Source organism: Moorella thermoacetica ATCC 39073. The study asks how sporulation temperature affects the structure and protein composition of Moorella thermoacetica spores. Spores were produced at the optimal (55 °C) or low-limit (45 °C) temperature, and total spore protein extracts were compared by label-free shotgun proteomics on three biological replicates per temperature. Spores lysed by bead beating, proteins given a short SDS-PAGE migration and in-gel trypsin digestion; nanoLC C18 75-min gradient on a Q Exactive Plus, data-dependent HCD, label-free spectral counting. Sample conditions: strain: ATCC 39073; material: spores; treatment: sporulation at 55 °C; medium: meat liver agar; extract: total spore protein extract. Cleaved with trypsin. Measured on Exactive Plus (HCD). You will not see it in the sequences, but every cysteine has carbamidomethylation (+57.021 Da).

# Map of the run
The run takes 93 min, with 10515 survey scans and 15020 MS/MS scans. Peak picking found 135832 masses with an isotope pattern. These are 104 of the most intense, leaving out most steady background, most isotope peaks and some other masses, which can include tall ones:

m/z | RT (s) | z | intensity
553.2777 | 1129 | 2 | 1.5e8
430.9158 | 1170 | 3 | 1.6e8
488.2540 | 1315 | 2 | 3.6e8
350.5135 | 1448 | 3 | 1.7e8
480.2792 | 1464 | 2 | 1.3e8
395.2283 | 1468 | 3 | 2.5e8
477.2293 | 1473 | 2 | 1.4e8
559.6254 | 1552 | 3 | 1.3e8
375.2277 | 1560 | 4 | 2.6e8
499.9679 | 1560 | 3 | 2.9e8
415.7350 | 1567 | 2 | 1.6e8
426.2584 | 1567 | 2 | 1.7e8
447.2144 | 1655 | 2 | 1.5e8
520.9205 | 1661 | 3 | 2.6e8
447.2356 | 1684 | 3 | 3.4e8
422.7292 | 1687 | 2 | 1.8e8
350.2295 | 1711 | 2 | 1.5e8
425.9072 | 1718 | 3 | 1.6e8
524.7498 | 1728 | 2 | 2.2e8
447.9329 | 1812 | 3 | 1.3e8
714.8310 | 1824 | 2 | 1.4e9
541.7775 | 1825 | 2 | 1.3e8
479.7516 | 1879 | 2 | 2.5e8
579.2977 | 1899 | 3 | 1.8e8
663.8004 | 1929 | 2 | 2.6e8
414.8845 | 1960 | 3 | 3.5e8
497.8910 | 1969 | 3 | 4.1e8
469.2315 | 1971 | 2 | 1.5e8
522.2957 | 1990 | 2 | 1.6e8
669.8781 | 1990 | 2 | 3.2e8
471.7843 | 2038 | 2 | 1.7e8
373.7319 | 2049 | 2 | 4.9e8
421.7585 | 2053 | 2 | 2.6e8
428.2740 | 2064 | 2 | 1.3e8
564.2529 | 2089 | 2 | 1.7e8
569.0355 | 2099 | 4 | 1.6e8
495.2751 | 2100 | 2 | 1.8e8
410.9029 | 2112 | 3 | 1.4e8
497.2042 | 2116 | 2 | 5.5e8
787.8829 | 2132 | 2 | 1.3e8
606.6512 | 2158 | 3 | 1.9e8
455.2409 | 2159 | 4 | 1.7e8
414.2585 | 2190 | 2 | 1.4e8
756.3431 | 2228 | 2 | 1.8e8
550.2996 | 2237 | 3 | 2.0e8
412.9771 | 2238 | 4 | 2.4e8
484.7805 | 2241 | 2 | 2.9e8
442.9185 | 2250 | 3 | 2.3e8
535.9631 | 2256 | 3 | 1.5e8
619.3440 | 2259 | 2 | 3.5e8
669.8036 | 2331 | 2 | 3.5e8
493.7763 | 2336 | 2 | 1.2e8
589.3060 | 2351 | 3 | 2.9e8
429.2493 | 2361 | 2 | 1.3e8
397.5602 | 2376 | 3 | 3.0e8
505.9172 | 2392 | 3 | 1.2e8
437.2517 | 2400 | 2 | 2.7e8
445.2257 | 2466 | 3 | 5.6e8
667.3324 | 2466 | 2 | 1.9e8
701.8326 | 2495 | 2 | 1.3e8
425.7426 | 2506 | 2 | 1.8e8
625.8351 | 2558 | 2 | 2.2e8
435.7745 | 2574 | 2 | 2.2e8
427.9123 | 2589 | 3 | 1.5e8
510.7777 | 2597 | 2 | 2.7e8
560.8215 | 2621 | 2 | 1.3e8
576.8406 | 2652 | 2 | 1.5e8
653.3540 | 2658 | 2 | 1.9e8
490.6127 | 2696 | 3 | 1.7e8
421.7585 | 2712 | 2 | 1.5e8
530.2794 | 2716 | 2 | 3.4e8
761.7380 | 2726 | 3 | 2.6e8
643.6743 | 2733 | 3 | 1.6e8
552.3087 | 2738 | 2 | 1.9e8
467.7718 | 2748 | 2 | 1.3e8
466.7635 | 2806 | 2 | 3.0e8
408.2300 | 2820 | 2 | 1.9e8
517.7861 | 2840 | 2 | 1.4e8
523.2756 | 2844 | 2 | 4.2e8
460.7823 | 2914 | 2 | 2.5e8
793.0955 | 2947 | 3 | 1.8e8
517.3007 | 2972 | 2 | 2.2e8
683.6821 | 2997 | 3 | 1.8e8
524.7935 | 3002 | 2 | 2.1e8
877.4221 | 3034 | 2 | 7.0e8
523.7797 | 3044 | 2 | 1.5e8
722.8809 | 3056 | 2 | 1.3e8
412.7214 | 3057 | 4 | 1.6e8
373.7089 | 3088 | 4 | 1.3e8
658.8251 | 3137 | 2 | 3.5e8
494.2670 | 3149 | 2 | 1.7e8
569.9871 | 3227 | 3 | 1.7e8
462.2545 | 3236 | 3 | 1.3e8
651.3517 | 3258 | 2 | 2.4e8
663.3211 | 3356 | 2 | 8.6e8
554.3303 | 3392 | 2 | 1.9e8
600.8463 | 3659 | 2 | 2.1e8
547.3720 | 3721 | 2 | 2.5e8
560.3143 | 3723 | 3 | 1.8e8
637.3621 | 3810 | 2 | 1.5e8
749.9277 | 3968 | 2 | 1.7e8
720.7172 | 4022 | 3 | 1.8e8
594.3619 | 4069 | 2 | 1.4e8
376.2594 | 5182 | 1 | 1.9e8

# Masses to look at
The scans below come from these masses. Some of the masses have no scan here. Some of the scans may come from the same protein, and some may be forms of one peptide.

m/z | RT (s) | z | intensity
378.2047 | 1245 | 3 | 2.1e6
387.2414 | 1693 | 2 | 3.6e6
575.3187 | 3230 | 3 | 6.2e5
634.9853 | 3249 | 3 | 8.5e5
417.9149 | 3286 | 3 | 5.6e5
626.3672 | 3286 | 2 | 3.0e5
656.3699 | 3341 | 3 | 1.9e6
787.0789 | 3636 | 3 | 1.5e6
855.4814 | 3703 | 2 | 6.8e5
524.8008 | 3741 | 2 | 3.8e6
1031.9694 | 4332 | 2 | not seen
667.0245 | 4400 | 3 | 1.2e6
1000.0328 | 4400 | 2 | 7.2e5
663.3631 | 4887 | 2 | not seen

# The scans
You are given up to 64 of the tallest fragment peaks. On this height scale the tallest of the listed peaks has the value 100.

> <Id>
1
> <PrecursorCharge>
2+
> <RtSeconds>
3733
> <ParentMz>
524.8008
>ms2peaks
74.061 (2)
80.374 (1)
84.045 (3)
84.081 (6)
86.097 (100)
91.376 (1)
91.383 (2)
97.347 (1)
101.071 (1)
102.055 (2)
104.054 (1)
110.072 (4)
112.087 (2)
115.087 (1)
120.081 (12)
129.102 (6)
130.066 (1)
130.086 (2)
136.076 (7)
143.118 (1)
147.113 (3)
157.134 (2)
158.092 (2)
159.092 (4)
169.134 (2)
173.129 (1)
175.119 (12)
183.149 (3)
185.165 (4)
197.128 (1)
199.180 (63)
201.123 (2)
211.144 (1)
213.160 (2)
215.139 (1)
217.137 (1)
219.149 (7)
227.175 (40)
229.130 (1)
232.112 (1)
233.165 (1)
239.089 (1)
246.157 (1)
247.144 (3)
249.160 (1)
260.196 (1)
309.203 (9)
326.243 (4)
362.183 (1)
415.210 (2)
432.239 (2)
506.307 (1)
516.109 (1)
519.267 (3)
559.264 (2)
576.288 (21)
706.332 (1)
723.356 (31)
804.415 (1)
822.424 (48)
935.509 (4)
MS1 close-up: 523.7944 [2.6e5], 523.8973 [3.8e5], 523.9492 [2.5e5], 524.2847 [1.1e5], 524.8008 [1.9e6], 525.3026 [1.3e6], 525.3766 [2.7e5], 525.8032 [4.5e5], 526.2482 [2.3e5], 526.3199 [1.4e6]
Best candidate: IIVFGSWAR
Estimated confidence: confident
Annotated peaks:
* 175.12 = y1
* 246.16 = y2
* 432.24 = y3
* 519.27 = y4
* 576.29 = y5
* 723.36 = y6
* 362.18 = y6(2+)
* 822.42 = y7
* 935.51 = y8
* 227.18 = b2
* 326.24 = b3
* 158.09 = y1-NH3
* 229.13 = y2-NH3
* 415.21 = y3-NH3
* 559.26 = y5-NH3
* 706.33 = y6-NH3
* 804.42 = y7-H2O
* 199.18 = a2
* 185.17 = int. IV-CO
* 213.16 = int. IV
* 219.15 = int. VF-CO
* 247.14 = int. VF
* 86.10 = immonium L/I
* 112.09 = immonium R-NH3
* 120.08 = immonium F
* 159.09 = immonium W

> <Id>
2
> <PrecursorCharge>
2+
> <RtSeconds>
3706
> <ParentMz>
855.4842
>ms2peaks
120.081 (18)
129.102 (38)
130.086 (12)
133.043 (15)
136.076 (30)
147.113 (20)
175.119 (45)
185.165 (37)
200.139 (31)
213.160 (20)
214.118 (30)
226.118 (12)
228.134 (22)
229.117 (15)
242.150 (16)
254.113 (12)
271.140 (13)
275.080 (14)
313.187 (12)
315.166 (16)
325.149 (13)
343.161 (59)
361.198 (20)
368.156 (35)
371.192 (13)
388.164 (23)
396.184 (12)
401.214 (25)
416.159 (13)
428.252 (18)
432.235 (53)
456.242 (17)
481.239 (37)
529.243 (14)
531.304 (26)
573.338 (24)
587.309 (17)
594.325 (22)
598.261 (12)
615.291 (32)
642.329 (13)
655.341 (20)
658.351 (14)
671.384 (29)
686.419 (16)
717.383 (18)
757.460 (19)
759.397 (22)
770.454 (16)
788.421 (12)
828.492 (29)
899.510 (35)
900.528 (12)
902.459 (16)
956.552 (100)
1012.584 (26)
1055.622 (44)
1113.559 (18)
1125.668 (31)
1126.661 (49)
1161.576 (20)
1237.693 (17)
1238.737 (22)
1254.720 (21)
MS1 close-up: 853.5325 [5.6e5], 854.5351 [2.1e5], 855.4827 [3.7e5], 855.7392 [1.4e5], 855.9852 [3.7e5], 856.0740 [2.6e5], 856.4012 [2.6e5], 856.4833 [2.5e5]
Best candidate: GGVEIQAVGAAALNQAIK
Estimated confidence: confident
Annotated peaks:
* 147.11 = y1
* 573.34 = y5
* 686.42 = y6
* 757.46 = y7
* 828.49 = y8
* 956.55 = y10
* 1055.62 = y11
* 1126.66 = y12
* 1254.72 = y13
* 214.12 = b3
* 343.16 = b4
* 456.24 = b5
* 655.34 = b7
* 129.10 = y1-H2O
* 130.09 = y1-NH3
* 1237.69 = y13-NH3
* 325.15 = b4-H2O
* 315.17 = a4
* 428.25 = a5
* 228.13 = int. AVG
* 271.14 = int. GAAA
* 313.19 = int. IQA
* 371.19 = int. EIQ

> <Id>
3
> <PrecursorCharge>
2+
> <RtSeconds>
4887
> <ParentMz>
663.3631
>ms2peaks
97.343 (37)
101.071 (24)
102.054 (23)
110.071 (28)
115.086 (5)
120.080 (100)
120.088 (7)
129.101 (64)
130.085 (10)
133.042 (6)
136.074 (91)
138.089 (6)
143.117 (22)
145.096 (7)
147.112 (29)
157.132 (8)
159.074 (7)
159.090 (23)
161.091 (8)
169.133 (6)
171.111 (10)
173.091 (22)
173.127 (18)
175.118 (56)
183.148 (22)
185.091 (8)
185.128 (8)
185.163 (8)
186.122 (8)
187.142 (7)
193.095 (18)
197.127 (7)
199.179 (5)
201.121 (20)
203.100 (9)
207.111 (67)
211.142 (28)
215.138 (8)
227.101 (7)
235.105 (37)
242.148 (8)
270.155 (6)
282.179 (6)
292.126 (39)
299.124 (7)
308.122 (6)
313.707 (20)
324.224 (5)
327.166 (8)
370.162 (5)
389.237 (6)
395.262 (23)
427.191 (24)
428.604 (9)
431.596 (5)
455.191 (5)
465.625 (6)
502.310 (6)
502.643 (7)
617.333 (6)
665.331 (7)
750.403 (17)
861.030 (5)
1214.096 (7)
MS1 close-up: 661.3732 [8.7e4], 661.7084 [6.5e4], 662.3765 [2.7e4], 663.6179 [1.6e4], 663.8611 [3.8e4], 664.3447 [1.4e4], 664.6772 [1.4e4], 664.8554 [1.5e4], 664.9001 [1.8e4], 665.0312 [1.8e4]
Best candidate: unassigned

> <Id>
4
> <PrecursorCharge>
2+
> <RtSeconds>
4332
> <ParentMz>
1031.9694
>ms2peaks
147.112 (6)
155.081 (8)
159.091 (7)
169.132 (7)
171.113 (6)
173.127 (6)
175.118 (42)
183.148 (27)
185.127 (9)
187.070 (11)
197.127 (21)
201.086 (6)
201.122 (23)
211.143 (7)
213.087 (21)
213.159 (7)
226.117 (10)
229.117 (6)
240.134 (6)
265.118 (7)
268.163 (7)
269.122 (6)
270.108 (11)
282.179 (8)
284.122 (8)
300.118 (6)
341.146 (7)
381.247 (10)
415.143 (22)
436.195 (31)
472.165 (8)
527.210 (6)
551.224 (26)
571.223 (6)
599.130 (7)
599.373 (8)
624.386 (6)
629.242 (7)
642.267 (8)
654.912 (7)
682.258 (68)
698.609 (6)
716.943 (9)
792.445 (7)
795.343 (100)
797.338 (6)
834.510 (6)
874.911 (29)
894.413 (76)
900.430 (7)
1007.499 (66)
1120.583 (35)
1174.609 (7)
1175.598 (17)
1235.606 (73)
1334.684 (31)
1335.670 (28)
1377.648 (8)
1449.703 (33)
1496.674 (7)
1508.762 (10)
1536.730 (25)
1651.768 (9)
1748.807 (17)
Best candidate: GEAGPDSDVDILVIMDCTR
Estimated confidence: probable
Annotated peaks:
* 175.12 = y1
* 436.20 = y3
* 551.22 = y4
* 682.26 = y5
* 795.34 = y6
* 894.41 = y7
* 1007.50 = y8
* 1120.58 = y9
* 1235.61 = y10
* 1334.68 = y11
* 1449.70 = y12
* 1536.73 = y13
* 1651.77 = y14
* 1748.81 = y15
* 874.91 = y15(2+)
* 187.07 = b2
* 527.21 = b6
* 155.08 = int. GP
* 201.09 = int. EA
* 201.12 = int. DI-CO
* 213.09 = int. PD
* 213.16 = int. LV
* 226.12 = int. AGP
* 229.12 = int. DI
* 270.11 = int. GPD
* 300.12 = int. PDS
* 341.15 = int. AGPD
* 415.14 = int. PDSD
* 629.24 = int. PDSDVD

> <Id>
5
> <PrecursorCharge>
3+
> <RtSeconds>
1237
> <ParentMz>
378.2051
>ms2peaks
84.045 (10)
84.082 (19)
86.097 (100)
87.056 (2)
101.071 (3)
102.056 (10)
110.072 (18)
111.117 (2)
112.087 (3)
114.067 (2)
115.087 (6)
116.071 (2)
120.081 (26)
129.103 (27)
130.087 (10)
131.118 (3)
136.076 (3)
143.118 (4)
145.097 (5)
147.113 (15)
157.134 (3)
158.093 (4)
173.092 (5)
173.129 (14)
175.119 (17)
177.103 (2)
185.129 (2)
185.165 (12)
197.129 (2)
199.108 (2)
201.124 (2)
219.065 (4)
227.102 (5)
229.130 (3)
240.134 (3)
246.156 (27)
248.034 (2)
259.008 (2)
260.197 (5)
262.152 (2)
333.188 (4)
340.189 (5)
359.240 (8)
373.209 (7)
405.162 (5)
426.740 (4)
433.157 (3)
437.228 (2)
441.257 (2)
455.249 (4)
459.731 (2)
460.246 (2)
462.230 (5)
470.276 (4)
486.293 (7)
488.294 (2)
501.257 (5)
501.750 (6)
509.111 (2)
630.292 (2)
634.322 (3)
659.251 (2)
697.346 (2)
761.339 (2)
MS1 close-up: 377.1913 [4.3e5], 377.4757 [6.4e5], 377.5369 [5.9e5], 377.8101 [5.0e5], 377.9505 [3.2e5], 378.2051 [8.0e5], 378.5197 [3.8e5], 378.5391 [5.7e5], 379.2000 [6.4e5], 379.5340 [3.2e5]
Best candidate: IQEKFNPEK
Estimated confidence: possible
Annotated peaks:
* 147.11 = y1
* 373.21 = y3
* 634.32 = y5
* 129.10 = y1-H2O
* 130.09 = y1-NH3
* 437.23 = y7-H2O(2+)
* 501.26 = y8-H2O(2+)
* 501.75 = y8-NH3(2+)
* 84.05 = immonium E-H2O
* 84.08 = immonium K-NH3
* 86.10 = immonium L/I
* 87.06 = immonium N
* 101.07 = immonium Q
* 102.06 = immonium E
* 120.08 = immonium F

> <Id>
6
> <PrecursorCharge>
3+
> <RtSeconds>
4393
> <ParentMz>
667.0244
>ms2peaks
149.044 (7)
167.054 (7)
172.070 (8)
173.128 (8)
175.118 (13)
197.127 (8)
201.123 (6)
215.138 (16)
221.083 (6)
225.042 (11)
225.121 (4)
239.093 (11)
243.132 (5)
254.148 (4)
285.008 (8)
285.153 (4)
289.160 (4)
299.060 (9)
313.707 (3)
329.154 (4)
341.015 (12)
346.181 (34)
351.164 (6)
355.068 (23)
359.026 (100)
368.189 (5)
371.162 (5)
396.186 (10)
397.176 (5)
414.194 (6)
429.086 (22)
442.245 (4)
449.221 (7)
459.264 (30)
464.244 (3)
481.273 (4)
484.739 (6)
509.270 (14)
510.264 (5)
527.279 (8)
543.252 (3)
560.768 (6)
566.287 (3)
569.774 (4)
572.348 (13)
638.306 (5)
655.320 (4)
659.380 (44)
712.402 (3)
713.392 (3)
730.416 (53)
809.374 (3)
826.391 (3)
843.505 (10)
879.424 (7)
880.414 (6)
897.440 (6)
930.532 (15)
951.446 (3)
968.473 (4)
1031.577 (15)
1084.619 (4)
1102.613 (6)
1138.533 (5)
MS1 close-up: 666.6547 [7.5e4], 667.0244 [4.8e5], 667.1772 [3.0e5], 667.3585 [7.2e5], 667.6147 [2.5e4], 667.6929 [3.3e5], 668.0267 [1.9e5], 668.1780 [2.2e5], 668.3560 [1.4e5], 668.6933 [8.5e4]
Best candidate: EIGNIGAGNAATSLASLLGNR
Estimated confidence: confident
Annotated peaks:
* 175.12 = y1
* 289.16 = y2
* 346.18 = y3
* 459.26 = y4
* 572.35 = y5
* 659.38 = y6
* 730.42 = y7
* 843.51 = y8
* 930.53 = y9
* 1031.58 = y10
* 1102.61 = y11
* 243.13 = b2
* 414.19 = b4
* 527.28 = b5
* 897.44 = b10
* 968.47 = b11
* 329.15 = y3-NH3
* 712.40 = y7-H2O
* 713.39 = y7-NH3
* 225.12 = b2-H2O
* 396.19 = b4-H2O
* 509.27 = b5-H2O
* 566.29 = b6-H2O
* 638.31 = b7-NH3
* 809.37 = b9-NH3
* 879.42 = b10-H2O
* 880.41 = b10-NH3
* 951.45 = b11-NH3
* 1138.53 = b13-H2O
* 215.14 = a2
* 172.07 = int. GN
* 173.13 = int. SL-CO
* 201.12 = int. SL
* 285.15 = int. IGN

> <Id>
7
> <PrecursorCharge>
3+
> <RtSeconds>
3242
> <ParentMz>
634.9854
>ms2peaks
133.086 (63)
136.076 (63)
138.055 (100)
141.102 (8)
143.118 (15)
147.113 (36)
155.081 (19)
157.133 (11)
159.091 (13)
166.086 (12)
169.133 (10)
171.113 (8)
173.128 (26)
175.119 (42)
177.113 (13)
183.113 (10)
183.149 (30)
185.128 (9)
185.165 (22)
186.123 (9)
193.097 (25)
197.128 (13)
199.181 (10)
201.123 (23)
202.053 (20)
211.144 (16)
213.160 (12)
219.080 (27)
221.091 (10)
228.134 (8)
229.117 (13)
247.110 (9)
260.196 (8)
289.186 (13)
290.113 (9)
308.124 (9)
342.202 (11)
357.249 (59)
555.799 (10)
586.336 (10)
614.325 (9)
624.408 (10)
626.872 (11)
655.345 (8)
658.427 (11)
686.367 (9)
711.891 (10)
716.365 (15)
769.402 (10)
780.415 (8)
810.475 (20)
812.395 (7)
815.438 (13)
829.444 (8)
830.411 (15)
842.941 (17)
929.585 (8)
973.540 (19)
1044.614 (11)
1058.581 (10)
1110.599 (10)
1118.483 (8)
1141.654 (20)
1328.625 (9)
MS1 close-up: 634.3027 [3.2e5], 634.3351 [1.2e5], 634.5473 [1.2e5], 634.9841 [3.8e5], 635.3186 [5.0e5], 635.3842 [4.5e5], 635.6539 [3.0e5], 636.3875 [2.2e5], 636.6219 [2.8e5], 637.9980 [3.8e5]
Best candidate: AM[Oxidation]FDLAQHYGEGPIPIK
Estimated confidence: confident
Annotated peaks:
* 147.11 = y1
* 260.20 = y2
* 357.25 = y3
* 624.41 = y6
* 810.48 = y8
* 973.54 = y9
* 1110.60 = y10
* 555.80 = y10(2+)
* 655.35 = y12(2+)
* 711.89 = y13(2+)
* 769.40 = y14(2+)
* 842.94 = y15(2+)
* 219.08 = b2
* 155.08 = b2-CH4SO
* 136.08 = immonium Y

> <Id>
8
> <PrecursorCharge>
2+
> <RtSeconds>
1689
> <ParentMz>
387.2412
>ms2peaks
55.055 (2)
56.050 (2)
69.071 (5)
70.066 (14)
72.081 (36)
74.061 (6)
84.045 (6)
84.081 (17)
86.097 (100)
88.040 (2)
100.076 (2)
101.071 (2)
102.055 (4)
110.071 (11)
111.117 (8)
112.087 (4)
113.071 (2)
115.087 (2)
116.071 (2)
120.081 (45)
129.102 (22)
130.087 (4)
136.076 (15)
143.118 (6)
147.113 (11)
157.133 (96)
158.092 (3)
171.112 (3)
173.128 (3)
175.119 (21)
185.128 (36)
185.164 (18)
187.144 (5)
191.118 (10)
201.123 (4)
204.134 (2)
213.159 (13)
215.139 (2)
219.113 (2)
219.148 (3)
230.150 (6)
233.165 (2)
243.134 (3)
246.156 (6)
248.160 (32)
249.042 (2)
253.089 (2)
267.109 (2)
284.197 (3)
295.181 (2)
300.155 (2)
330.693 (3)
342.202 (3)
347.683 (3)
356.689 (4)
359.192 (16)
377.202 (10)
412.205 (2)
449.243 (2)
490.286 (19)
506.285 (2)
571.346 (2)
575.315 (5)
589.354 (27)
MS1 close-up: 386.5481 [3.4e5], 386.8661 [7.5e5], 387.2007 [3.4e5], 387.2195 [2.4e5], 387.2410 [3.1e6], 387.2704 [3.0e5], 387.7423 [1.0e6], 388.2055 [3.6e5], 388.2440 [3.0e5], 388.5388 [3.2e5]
Best candidate: ALVIETK
Estimated confidence: confident
Annotated peaks:
* 147.11 = y1
* 248.16 = y2
* 377.20 = y3
* 490.29 = y4
* 589.35 = y5
* 295.18 = y5(2+)
* 185.13 = b2
* 284.20 = b3
* 129.10 = y1-H2O
* 130.09 = y1-NH3
* 230.15 = y2-H2O
* 359.19 = y3-H2O
* 571.35 = y5-H2O
* 157.13 = a2
* 185.16 = int. LV-CO
* 213.16 = int. LV
* 215.14 = int. IE-CO
* 243.13 = int. IE
* 342.20 = int. VIE
* 72.08 = immonium V
* 74.06 = immonium T
* 84.05 = immonium E-H2O
* 84.08 = immonium K-NH3
* 86.10 = immonium L/I
* 102.06 = immonium E

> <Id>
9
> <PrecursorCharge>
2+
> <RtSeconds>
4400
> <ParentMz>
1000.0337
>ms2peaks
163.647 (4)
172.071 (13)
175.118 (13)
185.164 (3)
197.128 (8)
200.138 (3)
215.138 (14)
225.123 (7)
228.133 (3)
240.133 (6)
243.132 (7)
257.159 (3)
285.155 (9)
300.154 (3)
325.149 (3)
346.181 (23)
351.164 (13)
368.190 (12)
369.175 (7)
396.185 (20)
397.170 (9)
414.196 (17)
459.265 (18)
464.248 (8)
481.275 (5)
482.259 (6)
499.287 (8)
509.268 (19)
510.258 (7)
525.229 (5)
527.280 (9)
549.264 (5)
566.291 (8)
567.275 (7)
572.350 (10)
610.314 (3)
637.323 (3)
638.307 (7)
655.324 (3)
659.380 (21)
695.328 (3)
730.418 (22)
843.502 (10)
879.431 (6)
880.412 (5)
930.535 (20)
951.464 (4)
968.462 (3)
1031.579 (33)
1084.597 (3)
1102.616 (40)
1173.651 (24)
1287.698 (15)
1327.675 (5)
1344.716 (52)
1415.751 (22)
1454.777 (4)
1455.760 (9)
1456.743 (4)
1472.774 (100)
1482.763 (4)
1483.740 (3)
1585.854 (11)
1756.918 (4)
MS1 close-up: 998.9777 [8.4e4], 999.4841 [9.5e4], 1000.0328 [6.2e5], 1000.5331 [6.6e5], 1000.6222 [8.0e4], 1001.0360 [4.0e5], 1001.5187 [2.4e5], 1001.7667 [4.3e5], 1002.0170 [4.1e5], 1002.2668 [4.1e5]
The same neutral mass as scan 6, at another charge and at about the same time. Recurring here: scan 6's y4, y5, y6, y7, y8, y9, y10 and y11.
Best candidate: EIGNIGAGNAATSLASLLGNR
Estimated confidence: confident
Annotated peaks:
* 175.12 = y1
* 346.18 = y3
* 459.27 = y4
* 572.35 = y5
* 659.38 = y6
* 730.42 = y7
* 843.50 = y8
* 930.54 = y9
* 1031.58 = y10
* 1102.62 = y11
* 1173.65 = y12
* 1287.70 = y13
* 1344.72 = y14
* 1415.75 = y15
* 1472.77 = y16
* 1585.85 = y17
* 1756.92 = y19
* 243.13 = b2
* 300.15 = b3
* 414.20 = b4
* 527.28 = b5
* 1084.60 = y11-H2O
* 1455.76 = y16-NH3
* 225.12 = b2-H2O
* 396.19 = b4-H2O
* 397.17 = b4-NH3
* 509.27 = b5-H2O
* 510.26 = b5-NH3
* 566.29 = b6-H2O
* 567.28 = b6-NH3
* 637.32 = b7-H2O
* 638.31 = b7-NH3
* 695.33 = b8-NH3
* 879.43 = b10-H2O
* 880.41 = b10-NH3
* 215.14 = a2
* 499.29 = a5
* 172.07 = int. GN
* 200.14 = int. NI-CO
* 228.13 = int. NI
* 285.16 = int. IGN

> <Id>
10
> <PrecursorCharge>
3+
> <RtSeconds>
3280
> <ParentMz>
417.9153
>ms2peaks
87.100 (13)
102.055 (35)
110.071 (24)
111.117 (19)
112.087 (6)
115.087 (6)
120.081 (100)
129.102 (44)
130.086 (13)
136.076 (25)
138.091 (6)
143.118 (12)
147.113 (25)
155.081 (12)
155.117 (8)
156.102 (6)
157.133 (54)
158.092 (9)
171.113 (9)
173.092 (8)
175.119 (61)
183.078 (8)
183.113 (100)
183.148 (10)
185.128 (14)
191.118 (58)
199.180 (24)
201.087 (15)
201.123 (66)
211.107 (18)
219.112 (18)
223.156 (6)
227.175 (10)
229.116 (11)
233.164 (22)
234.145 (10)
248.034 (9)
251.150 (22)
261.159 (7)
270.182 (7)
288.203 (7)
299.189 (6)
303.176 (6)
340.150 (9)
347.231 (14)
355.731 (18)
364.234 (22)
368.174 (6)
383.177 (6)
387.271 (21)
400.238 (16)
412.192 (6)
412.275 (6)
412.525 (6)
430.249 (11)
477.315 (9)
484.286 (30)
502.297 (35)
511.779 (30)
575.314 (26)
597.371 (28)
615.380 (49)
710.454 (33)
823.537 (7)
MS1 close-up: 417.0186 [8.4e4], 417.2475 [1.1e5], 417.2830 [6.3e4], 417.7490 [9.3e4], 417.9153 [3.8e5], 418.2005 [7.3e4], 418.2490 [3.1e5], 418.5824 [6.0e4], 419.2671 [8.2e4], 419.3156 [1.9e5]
Best candidate: EVEAILLHLSK
Estimated confidence: confident
Annotated peaks:
* 147.11 = y1
* 234.15 = y2
* 347.23 = y3
* 484.29 = y4
* 597.37 = y5
* 299.19 = y5(2+)
* 710.45 = y6
* 355.73 = y6(2+)
* 823.54 = y7
* 412.28 = y7(2+)
* 229.12 = b2
* 129.10 = y1-H2O
* 130.09 = y1-NH3
* 211.11 = b2-H2O
* 340.15 = b3-H2O
* 102.06 = a1
* 201.12 = a2
* 364.23 = int. LLH
* 477.32 = int. ILLH
* 110.07 = immonium H

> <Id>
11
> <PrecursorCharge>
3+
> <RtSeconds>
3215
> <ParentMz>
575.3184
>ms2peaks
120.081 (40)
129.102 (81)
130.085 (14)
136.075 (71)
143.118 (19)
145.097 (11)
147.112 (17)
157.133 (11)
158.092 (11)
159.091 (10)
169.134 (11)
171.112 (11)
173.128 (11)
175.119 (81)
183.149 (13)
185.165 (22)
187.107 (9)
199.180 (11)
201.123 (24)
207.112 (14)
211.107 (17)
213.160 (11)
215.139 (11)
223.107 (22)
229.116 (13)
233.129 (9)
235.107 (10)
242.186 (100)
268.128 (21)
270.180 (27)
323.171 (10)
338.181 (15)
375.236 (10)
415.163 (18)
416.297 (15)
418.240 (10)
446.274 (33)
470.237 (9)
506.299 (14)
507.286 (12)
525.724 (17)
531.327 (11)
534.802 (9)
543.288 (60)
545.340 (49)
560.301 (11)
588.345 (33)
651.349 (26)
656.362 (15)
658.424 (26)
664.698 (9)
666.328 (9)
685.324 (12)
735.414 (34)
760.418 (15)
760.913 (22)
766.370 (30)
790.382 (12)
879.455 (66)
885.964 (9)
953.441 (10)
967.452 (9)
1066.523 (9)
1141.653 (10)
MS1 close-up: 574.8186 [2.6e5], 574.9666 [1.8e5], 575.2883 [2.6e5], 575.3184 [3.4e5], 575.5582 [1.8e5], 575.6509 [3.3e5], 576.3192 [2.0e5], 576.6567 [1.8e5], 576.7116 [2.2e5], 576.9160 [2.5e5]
Best candidate: unassigned

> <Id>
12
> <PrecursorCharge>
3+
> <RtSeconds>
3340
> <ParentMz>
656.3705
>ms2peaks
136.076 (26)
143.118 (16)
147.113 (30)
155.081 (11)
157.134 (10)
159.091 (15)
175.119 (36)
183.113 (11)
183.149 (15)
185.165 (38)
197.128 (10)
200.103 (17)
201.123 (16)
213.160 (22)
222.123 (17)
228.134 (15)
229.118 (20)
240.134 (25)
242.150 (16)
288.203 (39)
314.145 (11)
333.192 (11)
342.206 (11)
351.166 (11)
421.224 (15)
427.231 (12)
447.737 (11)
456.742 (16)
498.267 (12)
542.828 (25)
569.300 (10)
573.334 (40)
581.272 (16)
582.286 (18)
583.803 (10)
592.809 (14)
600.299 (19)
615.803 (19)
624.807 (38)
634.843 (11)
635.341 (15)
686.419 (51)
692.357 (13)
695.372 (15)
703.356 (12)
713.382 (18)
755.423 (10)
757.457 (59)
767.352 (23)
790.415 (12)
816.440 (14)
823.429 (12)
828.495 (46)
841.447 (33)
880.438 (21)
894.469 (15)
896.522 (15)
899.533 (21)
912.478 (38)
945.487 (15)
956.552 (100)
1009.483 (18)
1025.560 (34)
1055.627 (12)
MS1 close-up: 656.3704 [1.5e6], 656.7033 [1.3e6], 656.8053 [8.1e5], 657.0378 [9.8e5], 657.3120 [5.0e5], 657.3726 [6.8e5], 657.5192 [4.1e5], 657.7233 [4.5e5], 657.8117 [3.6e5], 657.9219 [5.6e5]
Relative to scan 2, the neutral mass is about 257.14 Da heavier. Recurring here: scan 2's y1, y5, y6, y7, y8, y10 and y11. Moved by the same mass: that scan's b4 to 600.30 (b6 here), b5 to 713.38 (b7 here), b7 to 912.48 (b9 here).
Best candidate: EKGGVEIQAVGAAALNQAIK
Estimated confidence: confident
Annotated peaks:
* 147.11 = y1
* 573.33 = y5
* 686.42 = y6
* 757.46 = y7
* 828.50 = y8
* 899.53 = y9
* 956.55 = y10
* 1055.63 = y11
* 600.30 = b6
* 713.38 = b7
* 841.45 = b8
* 421.22 = b8(2+)
* 912.48 = b9
* 456.74 = b9(2+)
* 240.13 = b2-H2O
* 582.29 = b6-H2O
* 695.37 = b7-H2O
* 823.43 = b8-H2O
* 894.47 = b9-H2O
* 447.74 = b9-H2O(2+)
* 200.10 = int. QA
* 201.12 = int. VE-CO
* 228.13 = int. LN
* 229.12 = int. VE
* 242.15 = int. IQ
* 314.15 = int. NQA
* 427.23 = int. ALNQ

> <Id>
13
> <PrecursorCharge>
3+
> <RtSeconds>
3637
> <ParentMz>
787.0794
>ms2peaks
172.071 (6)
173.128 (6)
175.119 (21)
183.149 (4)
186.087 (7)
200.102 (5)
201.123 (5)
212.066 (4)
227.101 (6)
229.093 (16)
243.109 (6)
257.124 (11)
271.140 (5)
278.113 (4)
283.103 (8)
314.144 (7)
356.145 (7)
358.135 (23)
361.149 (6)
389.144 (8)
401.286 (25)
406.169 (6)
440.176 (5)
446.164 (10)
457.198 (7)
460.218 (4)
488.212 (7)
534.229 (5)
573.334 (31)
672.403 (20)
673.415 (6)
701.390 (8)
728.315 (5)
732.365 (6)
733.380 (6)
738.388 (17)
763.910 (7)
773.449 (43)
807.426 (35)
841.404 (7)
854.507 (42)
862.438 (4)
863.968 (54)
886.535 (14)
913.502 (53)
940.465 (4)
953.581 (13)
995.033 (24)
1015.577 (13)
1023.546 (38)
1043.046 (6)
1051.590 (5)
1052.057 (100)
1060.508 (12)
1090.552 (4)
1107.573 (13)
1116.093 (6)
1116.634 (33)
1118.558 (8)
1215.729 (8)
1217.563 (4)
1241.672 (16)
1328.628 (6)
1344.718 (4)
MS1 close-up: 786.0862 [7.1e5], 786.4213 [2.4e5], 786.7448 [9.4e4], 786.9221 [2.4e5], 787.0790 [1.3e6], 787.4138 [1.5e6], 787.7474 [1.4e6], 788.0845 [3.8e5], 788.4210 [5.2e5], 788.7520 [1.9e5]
Best candidate: GAQGGYVLSREPEEITVGDIIR
Estimated confidence: confident
Annotated peaks:
* 175.12 = y1
* 401.29 = y3
* 573.33 = y5
* 672.40 = y6
* 773.45 = y7
* 886.54 = y8
* 1015.58 = y9
* 1241.67 = y11
* 763.91 = y13(2+)
* 807.43 = y14(2+)
* 863.97 = y15(2+)
* 913.50 = y16(2+)
* 995.03 = y17(2+)
* 1023.55 = y18(2+)
* 1052.06 = y19(2+)
* 1116.09 = y20(2+)
* 257.12 = b3
* 314.14 = b4
* 534.23 = b6
* 1118.56 = b11
* 1043.05 = y19-H2O(2+)
* 1107.57 = y20-NH3(2+)
* 173.13 = int. LS-CO
* 186.09 = int. QG
* 200.10 = int. AQ
* 201.12 = int. LS
* 227.10 = int. EP
* 243.11 = int. QGG
* 278.11 = int. GGY
* 356.15 = int. EPE
* 406.17 = int. QGGY

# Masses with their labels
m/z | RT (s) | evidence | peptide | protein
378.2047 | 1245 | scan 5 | IQEKFNPEK (uncertain) | DNA polymerase, beta-like region (Q2RI55), if the peptide is right
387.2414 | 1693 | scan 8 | ALVIETK | CheC, inhibitor of MCP methylation (Q2RKB9)
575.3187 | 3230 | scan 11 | not assigned | -
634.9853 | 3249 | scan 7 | AM[Oxidation]FDLAQHYGEGPIPIK | Transcriptional regulator, BadM/Rrf2 family (Q2RHY4)
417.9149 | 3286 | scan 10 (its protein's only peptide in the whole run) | EVEAILLHLSK | mutS2 (rests on one peptide)
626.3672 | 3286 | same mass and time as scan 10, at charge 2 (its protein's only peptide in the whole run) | EVEAILLHLSK | mutS2 (rests on one peptide)
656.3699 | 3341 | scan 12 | EKGGVEIQAVGAAALNQAIK | Stage V sporulation protein S (Q2RJJ1)
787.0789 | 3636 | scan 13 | GAQGGYVLSREPEEITVGDIIR | Transcriptional regulator, BadM/Rrf2 family (Q2RHY4)
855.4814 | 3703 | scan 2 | GGVEIQAVGAAALNQAIK | Stage V sporulation protein S (Q2RJJ1)
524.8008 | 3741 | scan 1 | IIVFGSWAR | DNA polymerase, beta-like region (Q2RI55)
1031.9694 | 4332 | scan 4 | GEAGPDSDVDILVIMDCTR | DNA polymerase, beta-like region (Q2RI55)
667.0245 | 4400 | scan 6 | EIGNIGAGNAATSLASLLGNR | CheC, inhibitor of MCP methylation (Q2RKB9)
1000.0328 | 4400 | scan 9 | EIGNIGAGNAATSLASLLGNR | CheC, inhibitor of MCP methylation (Q2RKB9)
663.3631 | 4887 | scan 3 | not assigned | -

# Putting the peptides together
- Scans 1 and 4: 2 peptides of DNA polymerase, beta-like region (Moth_1577, Q2RI55). These scans cover residues 22-49 of its 104 residues. Scan 5 may belong here too.
- Scans 2 and 12: 2 peptides of Stage V sporulation protein S (Moth_1084, Q2RJJ1). These scans cover residues 25-44 of its 89 residues.
- Scans 6, 8 and 9: 2 peptides of CheC, inhibitor of MCP methylation (Moth_0802, Q2RKB9). These scans cover residues 24-44 and 174-180 of its 213 residues.
- Scans 7 and 13: 2 peptides of Transcriptional regulator, BadM/Rrf2 family (Moth_1653, Q2RHY4). These scans cover residues 13-29 and 60-81 of its 150 residues.